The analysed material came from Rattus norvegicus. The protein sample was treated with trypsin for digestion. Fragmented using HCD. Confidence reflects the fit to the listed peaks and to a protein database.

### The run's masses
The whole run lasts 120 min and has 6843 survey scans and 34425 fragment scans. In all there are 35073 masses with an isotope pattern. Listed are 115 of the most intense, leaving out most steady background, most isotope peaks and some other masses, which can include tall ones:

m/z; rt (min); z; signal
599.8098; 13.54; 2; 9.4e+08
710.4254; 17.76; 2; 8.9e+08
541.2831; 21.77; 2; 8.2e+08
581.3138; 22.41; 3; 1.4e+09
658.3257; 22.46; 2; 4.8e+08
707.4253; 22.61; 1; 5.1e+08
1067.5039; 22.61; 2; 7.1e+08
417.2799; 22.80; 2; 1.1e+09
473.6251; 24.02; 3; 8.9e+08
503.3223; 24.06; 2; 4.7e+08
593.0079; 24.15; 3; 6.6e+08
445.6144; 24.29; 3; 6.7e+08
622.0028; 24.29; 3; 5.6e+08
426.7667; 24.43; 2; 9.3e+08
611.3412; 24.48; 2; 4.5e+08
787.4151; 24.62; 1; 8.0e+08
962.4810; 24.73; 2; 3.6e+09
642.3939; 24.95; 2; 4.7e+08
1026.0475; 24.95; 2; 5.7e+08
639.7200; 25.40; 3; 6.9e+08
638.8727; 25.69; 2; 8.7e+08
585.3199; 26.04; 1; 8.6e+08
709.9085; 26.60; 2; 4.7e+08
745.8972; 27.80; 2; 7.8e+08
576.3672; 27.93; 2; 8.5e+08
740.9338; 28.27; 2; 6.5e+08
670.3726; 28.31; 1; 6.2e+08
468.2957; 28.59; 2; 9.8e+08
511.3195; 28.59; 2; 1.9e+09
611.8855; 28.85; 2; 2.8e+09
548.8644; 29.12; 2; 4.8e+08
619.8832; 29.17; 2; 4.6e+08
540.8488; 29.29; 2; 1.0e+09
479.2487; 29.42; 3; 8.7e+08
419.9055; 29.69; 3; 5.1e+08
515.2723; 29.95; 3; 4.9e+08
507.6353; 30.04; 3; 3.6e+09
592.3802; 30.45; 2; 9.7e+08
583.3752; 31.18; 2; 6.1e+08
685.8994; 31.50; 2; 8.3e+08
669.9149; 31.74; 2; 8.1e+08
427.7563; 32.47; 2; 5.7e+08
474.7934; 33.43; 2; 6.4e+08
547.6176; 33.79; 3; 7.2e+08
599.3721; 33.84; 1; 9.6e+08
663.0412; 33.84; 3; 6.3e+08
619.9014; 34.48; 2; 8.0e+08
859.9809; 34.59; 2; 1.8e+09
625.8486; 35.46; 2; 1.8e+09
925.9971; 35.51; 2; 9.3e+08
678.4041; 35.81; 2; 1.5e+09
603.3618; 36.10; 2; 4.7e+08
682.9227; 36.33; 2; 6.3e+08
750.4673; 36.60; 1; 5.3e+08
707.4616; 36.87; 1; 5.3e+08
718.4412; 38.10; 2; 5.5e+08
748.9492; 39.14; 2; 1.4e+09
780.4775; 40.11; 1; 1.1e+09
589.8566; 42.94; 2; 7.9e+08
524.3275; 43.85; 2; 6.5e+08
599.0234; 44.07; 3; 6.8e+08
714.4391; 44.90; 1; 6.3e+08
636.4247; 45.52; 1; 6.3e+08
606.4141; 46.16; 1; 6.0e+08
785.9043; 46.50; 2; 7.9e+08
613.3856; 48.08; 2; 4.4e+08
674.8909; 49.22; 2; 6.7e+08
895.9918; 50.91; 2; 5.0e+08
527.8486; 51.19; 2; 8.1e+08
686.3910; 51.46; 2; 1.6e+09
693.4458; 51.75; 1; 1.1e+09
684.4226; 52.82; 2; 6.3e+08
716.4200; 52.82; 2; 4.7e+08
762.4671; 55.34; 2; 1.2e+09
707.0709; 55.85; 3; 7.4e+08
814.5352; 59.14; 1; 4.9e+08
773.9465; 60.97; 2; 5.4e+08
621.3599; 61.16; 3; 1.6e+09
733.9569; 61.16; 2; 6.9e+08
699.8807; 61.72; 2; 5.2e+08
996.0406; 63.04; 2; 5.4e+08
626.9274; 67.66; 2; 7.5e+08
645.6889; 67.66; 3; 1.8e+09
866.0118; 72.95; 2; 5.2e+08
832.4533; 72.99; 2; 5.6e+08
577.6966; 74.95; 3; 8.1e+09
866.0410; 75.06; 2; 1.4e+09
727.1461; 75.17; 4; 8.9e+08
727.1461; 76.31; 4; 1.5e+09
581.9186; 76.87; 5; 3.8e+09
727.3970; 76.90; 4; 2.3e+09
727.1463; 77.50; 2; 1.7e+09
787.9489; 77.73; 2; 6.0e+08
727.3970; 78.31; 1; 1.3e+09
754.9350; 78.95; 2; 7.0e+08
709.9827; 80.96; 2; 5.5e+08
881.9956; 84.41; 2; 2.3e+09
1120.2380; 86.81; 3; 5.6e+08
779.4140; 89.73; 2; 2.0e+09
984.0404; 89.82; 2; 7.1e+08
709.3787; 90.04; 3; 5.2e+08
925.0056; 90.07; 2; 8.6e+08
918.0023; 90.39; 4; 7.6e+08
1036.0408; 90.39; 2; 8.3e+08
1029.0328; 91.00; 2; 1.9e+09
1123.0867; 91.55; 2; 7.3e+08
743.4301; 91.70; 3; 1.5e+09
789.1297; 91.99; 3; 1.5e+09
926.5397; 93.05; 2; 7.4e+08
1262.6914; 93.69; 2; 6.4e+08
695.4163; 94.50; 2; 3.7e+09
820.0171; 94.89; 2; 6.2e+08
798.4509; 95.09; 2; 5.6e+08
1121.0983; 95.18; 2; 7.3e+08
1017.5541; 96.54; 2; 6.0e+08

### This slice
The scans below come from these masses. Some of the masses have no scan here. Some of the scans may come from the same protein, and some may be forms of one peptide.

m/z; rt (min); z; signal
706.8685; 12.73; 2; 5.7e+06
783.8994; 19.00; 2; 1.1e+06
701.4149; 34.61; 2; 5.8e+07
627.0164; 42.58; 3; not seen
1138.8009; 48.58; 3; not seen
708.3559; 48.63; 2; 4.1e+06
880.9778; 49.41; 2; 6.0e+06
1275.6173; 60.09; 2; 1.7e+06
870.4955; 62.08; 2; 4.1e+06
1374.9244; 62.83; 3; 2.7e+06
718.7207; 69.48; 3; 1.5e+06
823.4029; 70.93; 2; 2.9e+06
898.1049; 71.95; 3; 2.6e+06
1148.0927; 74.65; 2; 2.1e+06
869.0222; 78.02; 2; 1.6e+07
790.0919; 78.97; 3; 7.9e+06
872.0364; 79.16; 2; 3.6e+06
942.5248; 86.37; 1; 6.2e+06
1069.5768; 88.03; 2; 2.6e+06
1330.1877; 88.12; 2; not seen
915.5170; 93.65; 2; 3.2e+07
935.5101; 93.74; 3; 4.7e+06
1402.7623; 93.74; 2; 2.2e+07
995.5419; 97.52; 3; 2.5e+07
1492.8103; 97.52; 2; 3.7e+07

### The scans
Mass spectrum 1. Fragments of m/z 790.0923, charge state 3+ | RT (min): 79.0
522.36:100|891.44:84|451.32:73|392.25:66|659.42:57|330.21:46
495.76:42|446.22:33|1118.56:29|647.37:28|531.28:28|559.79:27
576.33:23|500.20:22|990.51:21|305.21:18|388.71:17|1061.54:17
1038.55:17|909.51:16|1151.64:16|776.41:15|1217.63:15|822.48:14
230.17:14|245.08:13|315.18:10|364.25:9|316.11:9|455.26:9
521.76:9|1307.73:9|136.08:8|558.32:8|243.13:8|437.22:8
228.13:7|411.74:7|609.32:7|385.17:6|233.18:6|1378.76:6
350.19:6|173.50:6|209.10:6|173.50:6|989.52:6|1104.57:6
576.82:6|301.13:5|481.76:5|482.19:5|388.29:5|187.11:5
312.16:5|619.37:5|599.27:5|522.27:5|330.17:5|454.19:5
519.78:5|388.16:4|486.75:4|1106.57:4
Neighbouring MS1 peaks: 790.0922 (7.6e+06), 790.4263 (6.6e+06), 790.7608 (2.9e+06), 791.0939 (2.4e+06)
Fragment ions: 451.32: y(1) | 522.36: y(2) | 659.42: y(3) | 330.21: y(3)^2+ | 822.48: y(4) | 411.74: y(4)^2+ | 909.51: y(5) | 455.26: y(5)^2+ | 1038.55: y(6) | 519.78: y(6)^2+ | 1151.64: y(7) | 1307.73: y(9) | 1378.76: y(10) | 392.25: b(1) | 576.33: b(3) | 647.37: b(4) | 776.41: b(5) | 891.44: b(6) | 990.51: b(7) | 1061.54: b(8) | 1118.56: b(9) | 1217.63: b(10) | 558.32: b(3)-18 | 364.25: a(1) | 619.37: a(4) | 209.10: HA internal | 228.13: VAG internal | 243.13: LE internal | 245.08: ED internal | 301.13: YH internal | 312.16: LES-18 internal | 316.11: AED internal | 330.17: LES internal | 385.17: PSAE internal | 388.16: SYH internal | 500.20: PSAED internal | 599.27: PSAEDV internal | 136.08: Y immonium | 305.21: whole tag
Rank 1: (tmtpro)-SPSAEDVAGVLESYHAK(tmtpro)
Conf.: 0.99
Alternatives: none found
Protein: 3-hydroxyisobutyryl-CoA hydrolase, mitochondrial (Hibch, Q5XIE6)

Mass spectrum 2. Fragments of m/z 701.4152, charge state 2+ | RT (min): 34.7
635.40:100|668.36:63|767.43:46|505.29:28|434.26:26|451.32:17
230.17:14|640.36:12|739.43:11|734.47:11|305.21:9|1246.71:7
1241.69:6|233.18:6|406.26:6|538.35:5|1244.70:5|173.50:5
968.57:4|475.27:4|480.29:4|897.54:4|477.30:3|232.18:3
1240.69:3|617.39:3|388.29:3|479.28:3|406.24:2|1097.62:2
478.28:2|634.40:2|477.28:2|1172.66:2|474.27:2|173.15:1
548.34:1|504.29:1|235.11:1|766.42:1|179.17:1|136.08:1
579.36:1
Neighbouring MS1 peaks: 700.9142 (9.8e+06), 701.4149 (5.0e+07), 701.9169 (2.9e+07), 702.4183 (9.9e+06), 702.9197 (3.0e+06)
Fragment ions: 451.32: y(1) | 538.35: y(2) | 635.40: y(3) | 734.47: y(4) | 897.54: y(5) | 968.57: y(6) | 434.26: b(1) | 505.29: b(2) | 668.36: b(3) | 767.43: b(4) | 617.39: y(3)-18 | 406.26: a(1) | 477.30: a(2) | 640.36: a(3) | 739.43: a(4) | 235.11: AY internal | 136.08: Y immonium | 305.21: whole tag
Rank 1: (tmtpro)-EAYVPSK(tmtpro)
Conf.: 0.99
Alternatives: none found
Protein: Coronin-1B (Coro1b, O89046)

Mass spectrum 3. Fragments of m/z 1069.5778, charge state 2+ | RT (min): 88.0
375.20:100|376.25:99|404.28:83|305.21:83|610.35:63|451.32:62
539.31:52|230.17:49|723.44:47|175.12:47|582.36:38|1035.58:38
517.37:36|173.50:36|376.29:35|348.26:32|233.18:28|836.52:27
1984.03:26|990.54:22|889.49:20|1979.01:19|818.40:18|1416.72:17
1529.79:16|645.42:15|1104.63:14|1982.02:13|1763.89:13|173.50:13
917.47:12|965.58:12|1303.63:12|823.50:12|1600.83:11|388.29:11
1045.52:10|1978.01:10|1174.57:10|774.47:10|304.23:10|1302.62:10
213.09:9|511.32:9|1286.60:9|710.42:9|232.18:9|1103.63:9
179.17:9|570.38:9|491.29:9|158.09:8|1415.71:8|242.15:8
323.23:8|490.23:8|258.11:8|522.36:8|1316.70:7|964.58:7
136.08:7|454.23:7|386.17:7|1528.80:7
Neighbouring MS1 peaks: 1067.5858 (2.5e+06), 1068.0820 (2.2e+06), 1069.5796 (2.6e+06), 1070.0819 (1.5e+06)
Fragment ions: 175.12: y(1) | 375.20: y(3) | 490.23: y(4) | 818.40: y(8) | 917.47: y(9) | 1045.52: y(10) | 1174.57: y(11) | 1302.62: y(12) | 1415.71: y(13) | 1528.80: y(14) | 376.25: b(1) | 539.31: b(2) | 610.35: b(3) | 723.44: b(4) | 836.52: b(5) | 964.58: b(6) | 158.09: y(1)-17 | 348.26: a(1) | 511.32: a(2) | 582.36: a(3) | 242.15: LQ internal | 258.11: QE internal | 386.17: QEQ internal | 136.08: Y immonium | 305.21: whole tag | 1303.63: y(12) isotope
Rank 1: (tmtpro)-AYALLQEQVGGTLDAER
Conf.: 0.99
Alternatives: none found
Protein: Janus kinase and microtubule interacting protein 3 (Jakmip3, D3ZXX4)
Another precursor seems to contribute: (tmtpro)-VLQEDTLPDLQMK(tmtpro), 2+, precursor 1069.60. Ions: 451.32: y(1) | 517.37: b(2) | 645.42: b(3) | 710.42: y(3) | 774.47: b(4) | 823.50: y(4) | 889.49: b(5) | 990.54: b(6) | 1035.58: y(6) | 1103.63: b(7)

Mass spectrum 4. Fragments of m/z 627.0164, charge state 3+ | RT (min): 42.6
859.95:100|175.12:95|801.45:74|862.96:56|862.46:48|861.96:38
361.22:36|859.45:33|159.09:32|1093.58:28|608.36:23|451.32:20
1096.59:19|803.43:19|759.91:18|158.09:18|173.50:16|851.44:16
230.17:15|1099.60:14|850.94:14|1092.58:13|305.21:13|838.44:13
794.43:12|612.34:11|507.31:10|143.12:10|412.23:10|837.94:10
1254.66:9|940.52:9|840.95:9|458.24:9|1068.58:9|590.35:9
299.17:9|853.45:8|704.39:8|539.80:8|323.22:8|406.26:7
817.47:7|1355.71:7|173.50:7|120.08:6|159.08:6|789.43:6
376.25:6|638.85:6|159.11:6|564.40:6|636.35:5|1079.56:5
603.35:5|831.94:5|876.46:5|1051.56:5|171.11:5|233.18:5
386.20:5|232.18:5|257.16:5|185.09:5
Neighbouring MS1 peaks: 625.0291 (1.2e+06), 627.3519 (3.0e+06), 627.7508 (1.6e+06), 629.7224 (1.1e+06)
Fragment ions: 175.12: y(1) | 361.22: y(3) | 603.35: y(5) | 704.39: y(6) | 801.45: y(7) | 636.35: y(10)^2+ | 406.26: b(1) | 507.31: b(2) | 608.36: b(3) | 539.80: b(6)^2+ | 638.85: b(8)^2+ | 759.91: b(10)^2+ | 803.43: b(11)^2+ | 158.09: y(1)-17 | 257.16: y(2)-17 | 940.52: y(8)-17 | 1068.58: y(9)-17 | 1254.66: y(10)-17 | 1355.71: y(11)-17 | 590.35: b(3)-18 | 159.09: W immonium | 305.21: whole tag
Rank 1: (tmtpro)-TTTWQRPTLESVR
Conf.: 0.99
Alternatives: none found
Protein: E3 ubiquitin-protein ligase (Itch, A0A0G2K9T1)

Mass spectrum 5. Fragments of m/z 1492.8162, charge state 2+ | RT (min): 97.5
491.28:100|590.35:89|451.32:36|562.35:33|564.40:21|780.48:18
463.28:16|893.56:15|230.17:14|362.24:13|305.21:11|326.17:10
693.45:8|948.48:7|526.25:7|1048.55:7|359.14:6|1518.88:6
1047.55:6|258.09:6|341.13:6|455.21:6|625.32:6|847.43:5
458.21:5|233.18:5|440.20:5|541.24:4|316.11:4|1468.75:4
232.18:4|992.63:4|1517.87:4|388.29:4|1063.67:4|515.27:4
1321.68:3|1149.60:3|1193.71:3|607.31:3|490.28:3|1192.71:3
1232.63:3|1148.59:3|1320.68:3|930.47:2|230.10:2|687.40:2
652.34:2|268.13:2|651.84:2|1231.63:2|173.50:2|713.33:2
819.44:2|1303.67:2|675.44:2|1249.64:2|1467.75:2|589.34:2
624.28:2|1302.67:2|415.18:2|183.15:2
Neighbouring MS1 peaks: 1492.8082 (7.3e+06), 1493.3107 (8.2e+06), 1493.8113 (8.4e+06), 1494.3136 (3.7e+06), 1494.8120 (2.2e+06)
Fragment ions: 451.32: y(1) | 564.40: y(2) | 693.45: y(3) | 780.48: y(4) | 893.56: y(5) | 992.63: y(6) | 1063.67: y(7) | 1192.71: y(8) | 1517.87: y(11) | 362.24: b(1) | 491.28: b(2) | 590.35: b(3) | 687.40: b(4) | 847.43: b(5) | 948.48: b(6) | 1047.55: b(7) | 1148.59: b(8) | 1249.64: b(9) | 1320.68: b(10) | 1467.75: b(11) | 675.44: y(3)-18 | 930.47: b(6)-18 | 1231.63: b(9)-18 | 1302.67: b(10)-18 | 463.28: a(2) | 562.35: a(3) | 819.44: a(5) | 230.10: PC(cam)-28 internal | 258.09: PC(cam) internal | 316.11: DEA internal | 326.17: EVP internal | 341.13: PC(cam)T-18 internal | 359.14: PC(cam)T internal | 415.18: DEAV internal | 455.21: PLDE internal | 458.21: VPC(cam)T internal | 526.25: PLDEA internal | 625.32: PLDEAV internal | 305.21: whole tag | 1048.55: b(7) isotope | 1149.60: b(8) isotope | 1193.71: y(8) isotope | 1232.63: b(9)-18 isotope | 1303.67: b(10)-18 isotope | 1321.68: b(10) isotope | 1518.88: y(11) isotope
Rank 1: (tmtpro)-GEVPC(cam)TVTTAFPLDEAVLSELK(tmtpro)
Conf.: 0.99
Alternatives: none found
Protein: ATP synthase peripheral stalk subunit OSCP, mitochondrial (Atp5po, Q06647)

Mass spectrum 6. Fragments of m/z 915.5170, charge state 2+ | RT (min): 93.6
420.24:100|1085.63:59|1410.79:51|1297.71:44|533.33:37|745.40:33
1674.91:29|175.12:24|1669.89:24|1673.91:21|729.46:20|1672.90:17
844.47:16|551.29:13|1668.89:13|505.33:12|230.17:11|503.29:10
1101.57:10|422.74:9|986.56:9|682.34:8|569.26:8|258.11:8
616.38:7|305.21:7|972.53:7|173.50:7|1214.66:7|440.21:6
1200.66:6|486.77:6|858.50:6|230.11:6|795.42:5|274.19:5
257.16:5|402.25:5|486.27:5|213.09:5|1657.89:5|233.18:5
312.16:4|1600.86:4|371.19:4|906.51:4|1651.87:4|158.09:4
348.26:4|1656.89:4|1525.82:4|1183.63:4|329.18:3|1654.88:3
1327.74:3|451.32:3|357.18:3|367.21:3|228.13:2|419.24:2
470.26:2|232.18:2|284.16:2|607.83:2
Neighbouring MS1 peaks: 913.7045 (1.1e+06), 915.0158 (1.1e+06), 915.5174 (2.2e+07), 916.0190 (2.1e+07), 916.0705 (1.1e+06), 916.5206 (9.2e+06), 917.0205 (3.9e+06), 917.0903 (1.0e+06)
Fragment ions: 175.12: y(1) | 274.19: y(2) | 402.25: y(3) | 503.29: y(4) | 616.38: y(5) | 729.46: y(6) | 858.50: y(7) | 986.56: y(8) | 1085.63: y(9) | 1200.66: y(10) | 1297.71: y(11) | 1410.79: y(12) | 420.24: b(1) | 533.33: b(2) | 745.40: b(4) | 844.47: b(5) | 972.53: b(6) | 1101.57: b(7) | 1214.66: b(8) | 1327.74: b(9) | 158.09: y(1)-17 | 257.16: y(2)-17 | 486.27: y(4)-17 | 1183.63: y(10)-17 | 505.33: a(2) | 906.51: prec-18^2+ | 213.09: PD internal | 228.13: VQ internal | 230.11: TQ internal | 258.11: QE internal | 312.16: PDV internal | 329.18: TQV internal | 357.18: VQE internal | 371.19: QEL internal | 440.21: PDVQ internal | 470.26: VQEL internal | 569.26: PDVQE internal | 682.34: PDVQEL internal | 305.21: whole tag
Rank 1: (tmtpro)-DLPDVQELITQVR
Conf.: 0.99
Alternatives: none found
Protein: Signal recognition particle subunit SRP68 (Srp68, A0A8I6G2B2)

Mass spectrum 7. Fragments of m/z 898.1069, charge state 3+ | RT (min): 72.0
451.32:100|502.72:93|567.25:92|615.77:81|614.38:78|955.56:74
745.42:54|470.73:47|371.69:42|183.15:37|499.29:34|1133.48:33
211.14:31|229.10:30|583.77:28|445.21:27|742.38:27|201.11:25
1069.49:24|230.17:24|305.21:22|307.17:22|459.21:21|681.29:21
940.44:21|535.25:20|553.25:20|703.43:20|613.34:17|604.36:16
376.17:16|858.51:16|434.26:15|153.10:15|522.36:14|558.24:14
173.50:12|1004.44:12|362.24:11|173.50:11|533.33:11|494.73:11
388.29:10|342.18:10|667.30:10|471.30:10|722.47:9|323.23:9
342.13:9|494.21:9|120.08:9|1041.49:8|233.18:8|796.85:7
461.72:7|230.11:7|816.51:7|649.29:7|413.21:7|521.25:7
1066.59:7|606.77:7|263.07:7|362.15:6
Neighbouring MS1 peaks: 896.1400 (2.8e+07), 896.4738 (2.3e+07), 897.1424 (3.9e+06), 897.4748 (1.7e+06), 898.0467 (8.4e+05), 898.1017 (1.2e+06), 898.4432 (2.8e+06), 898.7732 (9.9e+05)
Fragment ions: 451.32: y(1) | 614.38: y(2) | 745.42: y(3) | 858.51: y(4) | 955.56: y(5) | 362.24: b(1) | 499.29: b(2) | 613.34: b(3) | 307.17: b(3)^2+ | 742.38: b(4) | 371.69: b(4)^2+ | 445.21: b(5)^2+ | 1004.44: b(6) | 502.72: b(6)^2+ | 1133.48: b(7) | 567.25: b(7)^2+ | 615.77: b(8)^2+ | 681.29: b(9)^2+ | 1066.59: y(6)-17 | 940.44: b(6)-64 | 494.21: b(6)-17^2+ | 1069.49: b(7)-64 | 558.24: b(7)-18^2+ | 606.77: b(8)-18^2+ | 471.30: a(2) | 183.15: PL-28 internal | 201.11: PM-28 internal | 211.14: PL internal | 229.10: PM internal | 230.11: TQ internal | 263.07: M(ox)D internal | 342.13: DEP internal | 342.18: PLM internal | 376.17: PMF internal | 120.08: F immonium | 305.21: whole tag
Rank 1: (tmtpro)-GHNEM(ox)DEPMFTQPLMYK(tmtpro)
Conf.: 0.99
Alternatives: none found
Protein: 2-oxoglutarate dehydrogenase complex component E1 (Ogdh, Q5XI78) (or a close relative)

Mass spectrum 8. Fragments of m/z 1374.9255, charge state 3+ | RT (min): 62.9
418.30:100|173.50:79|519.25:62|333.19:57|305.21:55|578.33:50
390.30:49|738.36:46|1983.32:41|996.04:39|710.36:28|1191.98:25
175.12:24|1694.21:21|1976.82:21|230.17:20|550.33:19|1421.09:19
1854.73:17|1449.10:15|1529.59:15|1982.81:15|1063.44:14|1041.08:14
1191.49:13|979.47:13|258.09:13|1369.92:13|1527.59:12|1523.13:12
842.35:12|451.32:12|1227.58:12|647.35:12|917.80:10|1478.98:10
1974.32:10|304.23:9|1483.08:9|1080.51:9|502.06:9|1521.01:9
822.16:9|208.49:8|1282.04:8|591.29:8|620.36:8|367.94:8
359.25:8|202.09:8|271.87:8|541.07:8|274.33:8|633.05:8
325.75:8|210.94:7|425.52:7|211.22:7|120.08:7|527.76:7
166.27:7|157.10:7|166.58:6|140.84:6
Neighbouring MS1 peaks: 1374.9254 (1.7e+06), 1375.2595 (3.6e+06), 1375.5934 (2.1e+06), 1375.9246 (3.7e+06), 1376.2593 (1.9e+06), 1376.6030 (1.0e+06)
Fragment ions: 175.12: y(1) | 333.19: y(3) | 519.25: y(5) | 1527.59: y(14) | 842.35: y(15)^2+ | 1191.49: y(22)^2+ | 418.30: b(1) | 578.33: b(2) | 738.36: b(3) | 979.47: b(6) | 1080.51: b(7) | 1227.58: b(8) | 390.30: a(1) | 550.33: a(2) | 710.36: a(3) | 258.09: C(cam)P internal | 120.08: F immonium | 305.21: whole tag | 1191.98: y(22)^2+ isotope
Rank 1: (tmtpro)-LC(cam)C(cam)PSGTFGPSC(cam)LPC(cam)PGGTERPC(cam)GGYGQC(cam)EGEGTR
Conf.: 0.90
Alternatives: none found
Protein: Protein disulfide isomerase Creld1 (Creld1, Q4V7F2)

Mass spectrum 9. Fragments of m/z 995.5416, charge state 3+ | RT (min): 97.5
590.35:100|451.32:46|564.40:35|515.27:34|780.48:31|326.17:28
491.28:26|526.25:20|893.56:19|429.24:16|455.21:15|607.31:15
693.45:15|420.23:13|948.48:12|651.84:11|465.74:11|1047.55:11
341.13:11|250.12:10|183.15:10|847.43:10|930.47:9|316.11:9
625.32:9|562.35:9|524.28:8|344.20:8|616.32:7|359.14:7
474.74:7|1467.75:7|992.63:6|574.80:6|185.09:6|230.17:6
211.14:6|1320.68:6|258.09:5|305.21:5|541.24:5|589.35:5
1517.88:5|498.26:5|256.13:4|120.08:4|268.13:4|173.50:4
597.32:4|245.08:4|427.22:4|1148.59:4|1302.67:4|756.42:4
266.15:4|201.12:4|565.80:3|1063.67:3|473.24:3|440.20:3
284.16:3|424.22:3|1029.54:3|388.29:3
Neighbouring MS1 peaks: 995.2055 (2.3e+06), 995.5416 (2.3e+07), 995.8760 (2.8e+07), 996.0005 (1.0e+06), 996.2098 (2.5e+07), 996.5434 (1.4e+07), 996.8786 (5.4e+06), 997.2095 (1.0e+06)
The same neutral mass as scan 5, in a different charge state and at about the same time. Shared peaks include scan 5's y(1), y(2), y(3), y(4), y(5), y(6), y(7) and y(11).
Fragment ions: 451.32: y(1) | 564.40: y(2) | 693.45: y(3) | 780.48: y(4) | 893.56: y(5) | 992.63: y(6) | 1063.67: y(7) | 1517.88: y(11) | 491.28: b(2) | 590.35: b(3) | 847.43: b(5) | 948.48: b(6) | 1047.55: b(7) | 1148.59: b(8) | 1320.68: b(10) | 1467.75: b(11) | 930.47: b(6)-18 | 1029.54: b(7)-18 | 1302.67: b(10)-18 | 562.35: a(3) | 183.15: PL-28 internal | 201.12: TV internal | 211.14: PL internal | 245.08: DE internal | 258.09: PC(cam) internal | 316.11: DEA internal | 326.17: EVP internal | 341.13: PC(cam)T-18 internal | 359.14: PC(cam)T internal | 455.21: PLDE internal | 473.24: FPLD internal | 526.25: PLDEA internal | 625.32: PLDEAV internal | 120.08: F immonium | 305.21: whole tag
Rank 1: (tmtpro)-GEVPC(cam)TVTTAFPLDEAVLSELK(tmtpro)
Conf.: 0.99
Alternatives: none found
Protein: ATP synthase peripheral stalk subunit OSCP, mitochondrial (Atp5po, Q06647)

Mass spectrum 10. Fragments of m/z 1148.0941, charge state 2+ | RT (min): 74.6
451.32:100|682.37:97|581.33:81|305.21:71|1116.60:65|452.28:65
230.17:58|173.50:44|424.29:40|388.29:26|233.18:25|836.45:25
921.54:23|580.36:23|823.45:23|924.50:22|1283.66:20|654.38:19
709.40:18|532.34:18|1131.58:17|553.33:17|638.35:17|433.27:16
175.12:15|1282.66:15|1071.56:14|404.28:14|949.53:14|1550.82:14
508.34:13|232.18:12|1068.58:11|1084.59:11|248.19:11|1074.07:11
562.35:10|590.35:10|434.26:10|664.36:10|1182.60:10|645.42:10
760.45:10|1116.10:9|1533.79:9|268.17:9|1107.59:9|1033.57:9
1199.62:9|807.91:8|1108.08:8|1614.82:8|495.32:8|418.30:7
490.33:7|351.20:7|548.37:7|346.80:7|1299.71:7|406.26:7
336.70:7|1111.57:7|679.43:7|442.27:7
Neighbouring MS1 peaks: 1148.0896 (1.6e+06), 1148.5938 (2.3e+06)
Fragment ions: 451.32: y(1) | 580.36: y(2) | 709.40: y(3) | 823.45: y(4) | 924.50: y(5) | 1071.56: y(6) | 1199.62: y(7) | 452.28: b(1) | 581.33: b(2) | 682.37: b(3) | 836.45: b(5) | 949.53: b(6) | 562.35: y(2)-18 | 1182.60: y(7)-17 | 1282.66: y(8)-64 | 664.36: b(3)-18 | 424.29: a(1) | 553.33: a(2) | 654.38: a(3) | 921.54: a(6) | 1116.10: prec-64^2+ | 268.17: PGI internal | 305.21: whole tag | 1283.66: y(8)-64 isotope
Rank 1: (tmtpro)-FETPGIM(ox)QFTNEEK(tmtpro)
Conf.: 0.99
Alternatives: none found
Protein: 2-oxoglutarate dehydrogenase complex component E1 (Ogdh, Q5XI78)

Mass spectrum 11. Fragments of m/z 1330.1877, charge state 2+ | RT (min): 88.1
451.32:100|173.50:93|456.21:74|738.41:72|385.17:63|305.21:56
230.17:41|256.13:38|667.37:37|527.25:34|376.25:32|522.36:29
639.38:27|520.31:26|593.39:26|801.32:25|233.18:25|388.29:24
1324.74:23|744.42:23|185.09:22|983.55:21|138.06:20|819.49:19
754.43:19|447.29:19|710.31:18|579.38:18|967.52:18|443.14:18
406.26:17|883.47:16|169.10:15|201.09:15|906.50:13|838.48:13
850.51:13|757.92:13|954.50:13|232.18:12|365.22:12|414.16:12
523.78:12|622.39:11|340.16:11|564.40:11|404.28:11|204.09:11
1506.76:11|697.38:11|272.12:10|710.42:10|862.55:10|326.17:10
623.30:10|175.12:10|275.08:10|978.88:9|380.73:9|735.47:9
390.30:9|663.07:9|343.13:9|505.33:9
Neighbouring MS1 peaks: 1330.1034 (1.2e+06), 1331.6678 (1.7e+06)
Fragment ions: 451.32: y(1) | 579.38: y(2) | 838.48: y(4) | 967.52: y(5) | 406.26: b(1) | 520.31: b(2) | 667.37: b(3) | 738.41: b(4) | 906.50: b(6) | 1506.76: b(11) | 639.38: a(3) | 710.42: a(4) | 305.21: whole tag
Rank 1: (tmtpro)-TNFAPALEETQWEVC(cam)QK(tmtpro)
Conf.: 0.99
Alternatives: none found
Protein: Leucine zipper putative tumor suppressor 1 (Lzts1, Q8CFC9)

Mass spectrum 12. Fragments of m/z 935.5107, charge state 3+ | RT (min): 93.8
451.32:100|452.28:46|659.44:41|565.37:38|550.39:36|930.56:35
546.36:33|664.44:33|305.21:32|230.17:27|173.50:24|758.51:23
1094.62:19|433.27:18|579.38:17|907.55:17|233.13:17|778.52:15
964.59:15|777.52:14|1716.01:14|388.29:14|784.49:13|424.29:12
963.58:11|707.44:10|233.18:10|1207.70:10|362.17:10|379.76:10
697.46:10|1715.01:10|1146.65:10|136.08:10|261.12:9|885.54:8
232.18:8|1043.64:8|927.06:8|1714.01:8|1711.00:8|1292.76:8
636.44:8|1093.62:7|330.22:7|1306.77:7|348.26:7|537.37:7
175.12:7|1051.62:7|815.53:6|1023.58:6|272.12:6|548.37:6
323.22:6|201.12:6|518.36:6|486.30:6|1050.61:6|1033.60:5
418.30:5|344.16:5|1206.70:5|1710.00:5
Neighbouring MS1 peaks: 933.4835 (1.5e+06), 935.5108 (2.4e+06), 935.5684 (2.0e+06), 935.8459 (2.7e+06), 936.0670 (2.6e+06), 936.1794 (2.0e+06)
Fragment ions: 451.32: y(1) | 550.39: y(2) | 697.46: y(3) | 784.49: y(4) | 885.54: y(5) | 433.27: b(1) | 546.36: b(2) | 659.44: b(3) | 758.51: b(4) | 815.53: b(5) | 930.56: b(6) | 1043.64: b(7) | 518.36: a(2) | 272.12: VGD internal | 344.16: PYT-18 internal | 362.17: PYT internal | 136.08: Y immonium | 305.21: whole tag
Rank 1: (tmtpro)-QILVGDIGDTVEDPYTSFVK(tmtpro)
Conf.: 0.99
Alternatives: none found
Protein: Cofilin 2, muscle (Predicted), isoform CRA_b (Cfl2, A6HBL2)

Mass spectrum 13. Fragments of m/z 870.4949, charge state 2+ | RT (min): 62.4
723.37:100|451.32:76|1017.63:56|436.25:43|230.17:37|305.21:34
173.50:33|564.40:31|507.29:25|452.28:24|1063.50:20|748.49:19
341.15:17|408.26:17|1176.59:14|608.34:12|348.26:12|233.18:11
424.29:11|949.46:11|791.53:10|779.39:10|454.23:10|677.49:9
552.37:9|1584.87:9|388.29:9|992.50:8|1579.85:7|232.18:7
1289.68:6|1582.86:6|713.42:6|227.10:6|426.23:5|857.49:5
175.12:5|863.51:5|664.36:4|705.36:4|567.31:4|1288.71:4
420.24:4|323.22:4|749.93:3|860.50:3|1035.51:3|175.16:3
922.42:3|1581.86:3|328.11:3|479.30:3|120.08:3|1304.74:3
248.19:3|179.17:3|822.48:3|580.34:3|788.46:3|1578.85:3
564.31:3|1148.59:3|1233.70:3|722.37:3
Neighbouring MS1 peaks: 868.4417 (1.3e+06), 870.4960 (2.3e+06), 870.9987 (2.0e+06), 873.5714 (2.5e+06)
Fragment ions: 451.32: y(1) | 564.40: y(2) | 677.49: y(3) | 791.53: y(4) | 1017.63: y(6) | 1233.70: y(8) | 1304.74: y(9) | 436.25: b(1) | 507.29: b(2) | 608.34: b(3) | 723.37: b(4) | 949.46: b(6) | 1063.50: b(7) | 1176.59: b(8) | 1289.68: b(9) | 705.36: b(4)-18 | 408.26: a(1) | 479.30: a(2) | 580.34: a(3) | 1035.51: a(7) | 1148.59: a(8) | 227.10: PE internal | 341.15: PEN internal | 454.23: PENI internal | 567.31: PENII internal | 305.21: whole tag
Rank 1: (tmtpro)-MATDPENIIK(tmtpro)
Conf.: 0.99
Alternatives: none found
Protein: Synaptophysin (Syp, P07825)

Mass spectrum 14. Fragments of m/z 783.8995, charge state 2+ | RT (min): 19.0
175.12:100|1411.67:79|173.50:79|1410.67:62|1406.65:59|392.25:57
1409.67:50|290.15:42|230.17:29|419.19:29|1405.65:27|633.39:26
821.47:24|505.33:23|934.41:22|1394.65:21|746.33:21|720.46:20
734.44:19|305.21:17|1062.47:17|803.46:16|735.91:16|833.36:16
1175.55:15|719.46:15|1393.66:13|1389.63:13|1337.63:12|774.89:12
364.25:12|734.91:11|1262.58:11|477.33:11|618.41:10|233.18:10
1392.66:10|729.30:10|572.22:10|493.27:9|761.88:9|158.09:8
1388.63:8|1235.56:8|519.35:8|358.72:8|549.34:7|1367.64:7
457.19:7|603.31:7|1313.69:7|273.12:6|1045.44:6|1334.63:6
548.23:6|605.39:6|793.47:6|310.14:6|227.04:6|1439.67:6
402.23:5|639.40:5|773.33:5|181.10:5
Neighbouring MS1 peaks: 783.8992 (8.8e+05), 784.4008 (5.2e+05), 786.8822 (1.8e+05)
Fragment ions: 175.12: y(1) | 290.15: y(2) | 419.19: y(3) | 548.23: y(4) | 746.33: y(6) | 833.36: y(7) | 934.41: y(8) | 1062.47: y(9) | 1175.55: y(10) | 392.25: b(1) | 505.33: b(2) | 633.39: b(3) | 734.44: b(4) | 821.47: b(5) | 158.09: y(1)-17 | 273.12: y(2)-17 | 729.30: y(6)-17 | 1045.44: y(9)-17 | 803.46: b(5)-18 | 364.25: a(1) | 477.33: a(2) | 605.39: a(3) | 793.47: a(5) | 774.89: prec-18^2+ | 457.19: PTEE internal | 572.22: PTEED internal | 305.21: whole tag
Rank 1: (tmtpro)-SIQTSPTEEDR
Conf.: 0.99
Alternatives: none found
Protein: Formin 2 (Fmn2, A0A8I6AUE2)

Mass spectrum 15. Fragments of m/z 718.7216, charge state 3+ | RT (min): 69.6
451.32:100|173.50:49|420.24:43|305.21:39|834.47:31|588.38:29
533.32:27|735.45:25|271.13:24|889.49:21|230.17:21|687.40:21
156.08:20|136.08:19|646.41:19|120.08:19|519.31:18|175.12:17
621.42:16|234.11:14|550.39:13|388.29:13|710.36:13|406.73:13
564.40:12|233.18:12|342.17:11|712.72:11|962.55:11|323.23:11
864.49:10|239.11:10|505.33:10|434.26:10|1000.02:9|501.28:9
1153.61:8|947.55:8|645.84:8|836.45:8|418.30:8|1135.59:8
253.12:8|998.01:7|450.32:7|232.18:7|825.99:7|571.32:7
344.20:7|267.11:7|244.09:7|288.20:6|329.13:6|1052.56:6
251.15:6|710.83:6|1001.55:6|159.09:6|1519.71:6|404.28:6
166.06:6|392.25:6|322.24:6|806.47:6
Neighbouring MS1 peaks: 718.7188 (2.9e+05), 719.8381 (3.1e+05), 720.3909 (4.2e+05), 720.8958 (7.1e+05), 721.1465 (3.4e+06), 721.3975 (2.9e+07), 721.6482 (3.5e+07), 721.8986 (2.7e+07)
Fragment ions: 451.32: y(1) | 588.38: y(2) | 735.45: y(3) | 864.49: y(4) | 1001.55: y(5) | 501.28: y(5)^2+ | 420.24: b(1) | 533.32: b(2) | 646.41: b(3) | 889.49: b(5) | 1052.56: b(6) | 1153.61: b(7) | 645.84: b(8)^2+ | 710.36: b(9)^2+ | 1135.59: b(7)-18 | 392.25: a(1) | 505.33: a(2) | 712.72: prec-18^3+ | 239.11: TH internal | 244.09: QD internal | 267.11: HE internal | 120.08: F immonium | 136.08: Y immonium | 305.21: whole tag
Rank 1: (tmtpro)-DILQDYTHEFHK(tmtpro)
Conf.: 0.99
Alternatives: none found
Protein: Golgi SNAP receptor complex member 1 (Gosr1, Q62931)

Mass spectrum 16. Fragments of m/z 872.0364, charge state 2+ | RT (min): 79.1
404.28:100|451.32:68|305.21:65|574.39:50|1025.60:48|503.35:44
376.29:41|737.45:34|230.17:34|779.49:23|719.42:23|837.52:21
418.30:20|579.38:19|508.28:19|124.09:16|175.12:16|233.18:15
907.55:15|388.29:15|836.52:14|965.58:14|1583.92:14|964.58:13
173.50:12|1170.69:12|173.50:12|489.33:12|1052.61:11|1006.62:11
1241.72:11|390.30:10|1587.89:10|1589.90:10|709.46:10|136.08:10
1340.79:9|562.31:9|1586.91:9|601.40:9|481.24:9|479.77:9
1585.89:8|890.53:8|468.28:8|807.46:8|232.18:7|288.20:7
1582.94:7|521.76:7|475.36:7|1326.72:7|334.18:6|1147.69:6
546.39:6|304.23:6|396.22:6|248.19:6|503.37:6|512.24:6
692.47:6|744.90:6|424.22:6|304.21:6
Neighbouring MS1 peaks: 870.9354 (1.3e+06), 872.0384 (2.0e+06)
Fragment ions: 451.32: y(1) | 579.38: y(2) | 692.47: y(3) | 779.49: y(4) | 907.55: y(5) | 1006.62: y(6) | 404.28: b(1) | 503.35: b(2) | 574.39: b(3) | 737.45: b(4) | 836.52: b(5) | 964.58: b(6) | 890.53: y(5)-17 | 376.29: a(1) | 475.36: a(2) | 546.39: a(3) | 709.46: a(4) | 334.18: VAY internal | 136.08: Y immonium | 305.21: whole tag | 965.58: b(6) isotope
Rank 1: (tmtpro)-VVAYVQSLQK(tmtpro)
Conf.: 0.99
Alternatives: none found
Protein: Geranylgeranyl transferase type-2 subunit beta (Rabggtb, Q08603)

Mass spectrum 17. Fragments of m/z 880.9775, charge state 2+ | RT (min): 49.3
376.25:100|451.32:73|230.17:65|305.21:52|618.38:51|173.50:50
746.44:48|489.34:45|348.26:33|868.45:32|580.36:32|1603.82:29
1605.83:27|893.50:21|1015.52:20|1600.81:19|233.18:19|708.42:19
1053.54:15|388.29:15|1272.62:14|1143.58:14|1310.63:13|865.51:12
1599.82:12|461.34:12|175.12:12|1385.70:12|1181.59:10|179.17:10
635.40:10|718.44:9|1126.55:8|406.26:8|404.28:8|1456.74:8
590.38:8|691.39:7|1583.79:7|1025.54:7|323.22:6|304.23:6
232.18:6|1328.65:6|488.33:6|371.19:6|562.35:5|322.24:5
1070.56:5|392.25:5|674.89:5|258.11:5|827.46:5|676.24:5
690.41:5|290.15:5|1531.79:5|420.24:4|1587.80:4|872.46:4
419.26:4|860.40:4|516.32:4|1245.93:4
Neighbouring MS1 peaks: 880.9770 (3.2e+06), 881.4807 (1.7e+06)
Fragment ions: 451.32: y(1) | 580.36: y(2) | 708.42: y(3) | 868.45: y(4) | 1015.52: y(5) | 1143.58: y(6) | 1272.62: y(7) | 1385.70: y(8) | 376.25: b(1) | 489.34: b(2) | 618.38: b(3) | 746.44: b(4) | 893.50: b(5) | 1053.54: b(6) | 1181.59: b(7) | 1310.63: b(8) | 562.35: y(2)-18 | 690.41: y(3)-18 | 691.39: y(3)-17 | 1126.55: y(6)-17 | 348.26: a(1) | 461.34: a(2) | 590.38: a(3) | 718.44: a(4) | 865.51: a(5) | 1025.54: a(6) | 872.46: prec-17^2+ | 258.11: EQ internal | 371.19: IEQ internal | 305.21: whole tag
Rank 1: (tmtpro)-AIEQFC(cam)QEK(tmtpro)
Conf.: 0.99
Alternatives: none found
Protein: Adenylate cyclase type 9 (Adcy9, M0R5U4)

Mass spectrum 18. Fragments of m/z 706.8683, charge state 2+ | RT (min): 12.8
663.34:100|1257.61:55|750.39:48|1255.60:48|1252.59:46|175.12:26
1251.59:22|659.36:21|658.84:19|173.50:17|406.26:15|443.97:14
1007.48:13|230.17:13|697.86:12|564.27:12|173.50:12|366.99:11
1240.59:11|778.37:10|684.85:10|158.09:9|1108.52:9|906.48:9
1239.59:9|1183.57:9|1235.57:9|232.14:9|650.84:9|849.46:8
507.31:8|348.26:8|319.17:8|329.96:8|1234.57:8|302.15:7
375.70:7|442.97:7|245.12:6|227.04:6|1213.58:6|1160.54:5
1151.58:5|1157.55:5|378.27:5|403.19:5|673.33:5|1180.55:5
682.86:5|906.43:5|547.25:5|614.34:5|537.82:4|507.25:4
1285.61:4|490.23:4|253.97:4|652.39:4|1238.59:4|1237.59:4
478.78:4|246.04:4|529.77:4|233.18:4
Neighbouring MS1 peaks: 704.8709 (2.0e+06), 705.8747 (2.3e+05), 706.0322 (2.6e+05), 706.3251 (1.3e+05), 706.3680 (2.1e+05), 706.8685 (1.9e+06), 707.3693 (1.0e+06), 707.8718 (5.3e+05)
Fragment ions: 175.12: y(1) | 319.17: y(3) | 507.25: y(5) | 564.27: y(6) | 663.34: y(7) | 778.37: y(8) | 906.43: y(9) | 1007.48: y(10) | 406.26: b(1) | 507.31: b(2) | 750.39: b(4) | 849.46: b(5) | 906.48: b(6) | 1151.58: b(9) | 158.09: y(1)-17 | 245.12: y(2)-17 | 302.15: y(3)-17 | 403.19: y(4)-17 | 490.23: y(5)-17 | 547.25: y(6)-17 | 378.27: a(1) | 697.86: prec-18^2+
Rank 1: (tmtpro)-TTQDVGSTGSR
Conf.: 0.99
Alternatives: none found
Protein: Multiple C2 and transmembrane domain-containing protein 1 (Mctp1, A0A286YFH5)

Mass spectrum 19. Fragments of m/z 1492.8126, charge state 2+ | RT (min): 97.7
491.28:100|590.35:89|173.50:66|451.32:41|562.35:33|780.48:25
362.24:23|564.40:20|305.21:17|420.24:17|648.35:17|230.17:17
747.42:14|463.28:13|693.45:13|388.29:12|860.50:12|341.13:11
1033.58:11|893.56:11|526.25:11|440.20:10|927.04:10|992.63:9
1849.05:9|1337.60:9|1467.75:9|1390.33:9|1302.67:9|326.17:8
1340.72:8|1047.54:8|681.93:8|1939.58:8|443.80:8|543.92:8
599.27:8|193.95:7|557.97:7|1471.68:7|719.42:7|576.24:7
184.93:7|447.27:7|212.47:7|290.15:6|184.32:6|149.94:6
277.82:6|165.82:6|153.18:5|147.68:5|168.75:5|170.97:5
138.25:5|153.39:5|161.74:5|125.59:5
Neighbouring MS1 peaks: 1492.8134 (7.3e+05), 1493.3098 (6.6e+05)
Same precursor as scan 5 and at about the same time. Shared peaks include scan 5's b(7), b(11), y(1), y(2), y(3), y(4), y(5) and y(6).
Fragment ions: 451.32: y(1) | 564.40: y(2) | 693.45: y(3) | 780.48: y(4) | 893.56: y(5) | 992.63: y(6) | 362.24: b(1) | 491.28: b(2) | 590.35: b(3) | 1047.54: b(7) | 1467.75: b(11) | 1302.67: b(10)-18 | 463.28: a(2) | 562.35: a(3) | 326.17: EVP internal | 526.25: PLDEA internal | 305.21: whole tag
Rank 1: (tmtpro)-GEVPC(cam)TVTTAFPLDEAVLSELK(tmtpro)
Conf.: 0.99
Alternatives: none found
Protein: ATP synthase peripheral stalk subunit OSCP, mitochondrial (Atp5po, Q06647)

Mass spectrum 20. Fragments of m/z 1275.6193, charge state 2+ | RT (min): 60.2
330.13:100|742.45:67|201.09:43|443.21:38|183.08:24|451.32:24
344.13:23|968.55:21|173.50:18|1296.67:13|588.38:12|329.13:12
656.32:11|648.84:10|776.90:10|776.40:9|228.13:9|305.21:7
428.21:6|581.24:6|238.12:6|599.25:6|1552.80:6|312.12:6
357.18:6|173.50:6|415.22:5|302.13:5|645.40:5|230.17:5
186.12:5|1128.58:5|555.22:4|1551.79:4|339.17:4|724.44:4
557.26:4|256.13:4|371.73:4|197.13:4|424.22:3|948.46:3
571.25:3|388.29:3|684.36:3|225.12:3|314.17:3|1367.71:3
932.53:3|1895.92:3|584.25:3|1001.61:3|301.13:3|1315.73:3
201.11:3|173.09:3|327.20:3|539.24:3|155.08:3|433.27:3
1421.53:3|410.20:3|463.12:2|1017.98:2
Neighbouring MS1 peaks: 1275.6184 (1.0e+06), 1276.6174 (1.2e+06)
Fragment ions: 451.32: y(1) | 588.38: y(2) | 645.40: y(3) | 742.45: y(4) | 968.55: y(6) | 1128.58: y(7) | 1296.67: y(9) | 1367.71: y(10) | 684.36: y(10)^2+ | 1551.79: y(12) | 776.40: y(12)^2+ | 201.09: b(2) | 330.13: b(3) | 443.21: b(4) | 557.26: b(5) | 656.32: b(6) | 724.44: y(4)-18 | 183.08: b(2)-18 | 312.12: b(3)-18 | 539.24: b(5)-18 | 173.09: a(2) | 302.13: a(3) | 415.22: a(4) | 155.08: PG internal | 197.13: VP internal | 228.13: LN internal | 238.12: PSA-18 internal | 256.13: PSA internal | 314.17: AEL internal | 327.20: LNV internal | 329.13: PAC(cam) internal | 339.17: ELN-18 internal | 344.13: PMD internal | 357.18: ELN internal | 424.22: PSAPA internal | 428.21: AELN internal | 555.22: PAC(cam)PE internal | 584.25: PSAPAC(cam) internal | 599.25: PMDPSA internal | 305.21: whole tag | 776.90: y(12)^2+ isotope | 1552.80: y(12) isotope
Rank 1: (ac)-SAELNVPMDPSAPAC(cam)PEPGHK(tmtpro)
Conf.: 0.99
Alternatives: none found
Protein: Calcium release-activated calcium modulator 2 protein (Orai2, B2ZDP9)

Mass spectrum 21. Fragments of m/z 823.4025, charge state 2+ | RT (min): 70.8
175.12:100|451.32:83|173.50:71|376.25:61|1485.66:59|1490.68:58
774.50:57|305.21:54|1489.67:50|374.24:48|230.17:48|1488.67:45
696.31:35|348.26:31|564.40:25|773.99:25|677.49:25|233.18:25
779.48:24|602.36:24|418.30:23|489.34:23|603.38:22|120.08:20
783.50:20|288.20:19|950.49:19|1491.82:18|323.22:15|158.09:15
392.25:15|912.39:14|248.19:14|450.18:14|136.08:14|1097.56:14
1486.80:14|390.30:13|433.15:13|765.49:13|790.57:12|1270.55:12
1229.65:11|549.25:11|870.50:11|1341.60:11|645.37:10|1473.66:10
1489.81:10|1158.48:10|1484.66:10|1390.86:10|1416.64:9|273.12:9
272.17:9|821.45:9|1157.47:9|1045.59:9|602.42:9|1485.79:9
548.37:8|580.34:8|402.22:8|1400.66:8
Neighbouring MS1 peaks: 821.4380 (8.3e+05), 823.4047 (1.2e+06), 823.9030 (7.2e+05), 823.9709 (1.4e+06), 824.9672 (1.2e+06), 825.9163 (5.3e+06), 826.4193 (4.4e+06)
Fragment ions: 175.12: y(1) | 450.18: y(3) | 549.25: y(4) | 696.31: y(5) | 912.39: y(7) | 1157.47: y(9) | 1270.55: y(10) | 376.25: b(1) | 489.34: b(2) | 603.38: b(3) | 821.45: b(5) | 950.49: b(6) | 1097.56: b(7) | 158.09: y(1)-17 | 273.12: y(2)-17 | 433.15: y(3)-17 | 348.26: a(1) | 120.08: F immonium | 305.21: whole tag
Rank 1: (tmtpro)-ALNMSEFVC(cam)DR
Conf.: 0.99
Alternatives: none found
Protein: Ubiquitin carboxyl-terminal hydrolase 4 (Usp4, B2GUZ1)

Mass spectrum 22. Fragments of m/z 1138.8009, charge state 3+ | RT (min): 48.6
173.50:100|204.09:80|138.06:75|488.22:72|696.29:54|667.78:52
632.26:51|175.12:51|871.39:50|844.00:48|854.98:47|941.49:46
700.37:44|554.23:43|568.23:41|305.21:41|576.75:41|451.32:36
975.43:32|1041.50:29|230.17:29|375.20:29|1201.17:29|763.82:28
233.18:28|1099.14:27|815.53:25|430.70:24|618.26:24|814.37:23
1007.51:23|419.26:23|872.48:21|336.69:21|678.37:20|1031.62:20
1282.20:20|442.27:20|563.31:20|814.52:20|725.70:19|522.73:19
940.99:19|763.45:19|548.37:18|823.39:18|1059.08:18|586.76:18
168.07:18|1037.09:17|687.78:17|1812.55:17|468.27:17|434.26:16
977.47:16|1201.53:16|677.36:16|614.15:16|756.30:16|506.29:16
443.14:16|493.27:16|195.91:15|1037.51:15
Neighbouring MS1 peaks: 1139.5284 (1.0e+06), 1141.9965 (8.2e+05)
Fragment ions: 175.12: y(1) | 375.20: y(3) | 814.37: y(6) | 871.39: y(7) | 1041.50: y(9) | 1201.53: y(10) | 419.26: b(2) | 506.29: b(3) | 563.31: b(4) | 700.37: b(5) | 430.70: b(6)^2+ | 975.43: b(7) | 488.22: b(7)^2+ | 568.23: b(8)^2+ | 632.26: b(9)^2+ | 667.78: b(10)^2+ | 696.29: b(11)^2+ | 687.78: b(11)-17^2+ | 305.21: whole tag
Rank 1: (tmtpro)-GGSGHC(cam)DC(cam)QAGYGGEAC(cam)GQC(cam)GLGYFEAER
Conf.: 0.99
Alternatives: none found
Protein: Protein disulfide isomerase Creld1 (Creld1, Q4V7F2)

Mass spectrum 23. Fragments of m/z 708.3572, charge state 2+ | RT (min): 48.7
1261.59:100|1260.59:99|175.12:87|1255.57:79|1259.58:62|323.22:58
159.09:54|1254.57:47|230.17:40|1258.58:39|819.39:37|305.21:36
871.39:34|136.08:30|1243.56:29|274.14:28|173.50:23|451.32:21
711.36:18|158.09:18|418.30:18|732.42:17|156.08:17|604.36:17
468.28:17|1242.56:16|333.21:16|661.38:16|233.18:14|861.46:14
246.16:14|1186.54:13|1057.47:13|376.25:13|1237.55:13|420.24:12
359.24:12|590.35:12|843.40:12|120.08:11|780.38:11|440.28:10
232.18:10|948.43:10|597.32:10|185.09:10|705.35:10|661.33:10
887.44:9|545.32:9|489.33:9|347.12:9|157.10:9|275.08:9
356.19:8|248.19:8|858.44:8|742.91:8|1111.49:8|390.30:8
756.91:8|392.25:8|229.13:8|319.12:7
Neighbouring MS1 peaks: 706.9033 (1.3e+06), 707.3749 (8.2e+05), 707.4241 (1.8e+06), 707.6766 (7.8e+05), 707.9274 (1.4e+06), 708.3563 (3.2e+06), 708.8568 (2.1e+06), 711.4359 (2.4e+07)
Fragment ions: 175.12: y(1) | 246.16: y(2) | 359.24: y(3) | 545.32: y(4) | 705.35: y(5) | 819.39: y(6) | 948.43: y(7) | 468.28: b(1) | 597.32: b(2) | 711.36: b(3) | 871.39: b(4) | 1057.47: b(5) | 158.09: y(1)-17 | 229.13: y(2)-17 | 440.28: a(1) | 843.40: a(4) | 136.08: Y immonium | 159.09: W immonium | 305.21: whole tag
Rank 1: (tmtpro)-YENC(cam)WLAR
Conf.: 0.99
Alternatives: none found
Protein: Phosphoenolpyruvate carboxykinase [GTP], mitochondrial (Pck2, F1LQJ7)

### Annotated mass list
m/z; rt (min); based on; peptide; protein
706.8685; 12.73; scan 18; (tmtpro)-TTQDVGSTGSR; Mctp1
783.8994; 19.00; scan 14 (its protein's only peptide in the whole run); (tmtpro)-SIQTSPTEEDR; Fmn2 (rests on one peptide)
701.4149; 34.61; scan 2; (tmtpro)-EAYVPSK(tmtpro); Coro1b
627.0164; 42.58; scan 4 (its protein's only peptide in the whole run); (tmtpro)-TTTWQRPTLESVR; Itch (rests on one peptide)
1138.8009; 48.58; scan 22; (tmtpro)-GGSGHC(cam)DC(cam)QAGYGGEAC(cam)GQC(cam)GLGYFEAER; Creld1
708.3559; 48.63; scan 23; (tmtpro)-YENC(cam)WLAR; Pck2
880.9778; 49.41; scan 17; (tmtpro)-AIEQFC(cam)QEK(tmtpro); Adcy9
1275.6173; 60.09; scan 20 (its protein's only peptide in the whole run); (ac)-SAELNVPMDPSAPAC(cam)PEPGHK(tmtpro); Orai2 (rests on one peptide)
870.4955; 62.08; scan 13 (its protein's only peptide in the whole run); (tmtpro)-MATDPENIIK(tmtpro); Syp (rests on one peptide)
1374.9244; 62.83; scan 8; (tmtpro)-LC(cam)C(cam)PSGTFGPSC(cam)LPC(cam)PGGTERPC(cam)GGYGQC(cam)EGEGTR; Creld1
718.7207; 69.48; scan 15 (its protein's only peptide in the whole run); (tmtpro)-DILQDYTHEFHK(tmtpro); Gosr1 (rests on one peptide)
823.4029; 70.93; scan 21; (tmtpro)-ALNMSEFVC(cam)DR; Usp4
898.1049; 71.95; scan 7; (tmtpro)-GHNEM(ox)DEPMFTQPLMYK(tmtpro); Ogdh (or a close relative)
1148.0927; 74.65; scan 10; (tmtpro)-FETPGIM(ox)QFTNEEK(tmtpro); Ogdh
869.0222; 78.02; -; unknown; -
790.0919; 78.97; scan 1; (tmtpro)-SPSAEDVAGVLESYHAK(tmtpro); Hibch
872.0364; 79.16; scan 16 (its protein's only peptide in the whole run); (tmtpro)-VVAYVQSLQK(tmtpro); Rabggtb (rests on one peptide)
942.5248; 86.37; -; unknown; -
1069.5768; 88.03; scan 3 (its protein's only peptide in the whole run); (tmtpro)-AYALLQEQVGGTLDAER; Jakmip3 (rests on one peptide)
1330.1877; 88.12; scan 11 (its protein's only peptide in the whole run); (tmtpro)-TNFAPALEETQWEVC(cam)QK(tmtpro); Lzts1 (rests on one peptide)
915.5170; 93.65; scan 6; (tmtpro)-DLPDVQELITQVR; Srp68
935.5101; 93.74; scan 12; (tmtpro)-QILVGDIGDTVEDPYTSFVK(tmtpro); Cfl2
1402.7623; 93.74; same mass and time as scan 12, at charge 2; (tmtpro)-QILVGDIGDTVEDPYTSFVK(tmtpro); Cfl2
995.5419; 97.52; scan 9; (tmtpro)-GEVPC(cam)TVTTAFPLDEAVLSELK(tmtpro); Atp5po
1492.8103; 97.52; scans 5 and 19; (tmtpro)-GEVPC(cam)TVTTAFPLDEAVLSELK(tmtpro); Atp5po

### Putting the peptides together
- Scans 7 and 10: 2 peptides of 2-oxoglutarate dehydrogenase complex component E1 (Ogdh, Q5XI78). These scans cover residues 238-251 and 512-528 of its 1023 residues. 1 of the peptides could also come from a close relative.
- Scans 8 and 22: 2 peptides of Protein disulfide isomerase Creld1 (Creld1, Q4V7F2). These scans cover residues 141-204 of its 420 residues.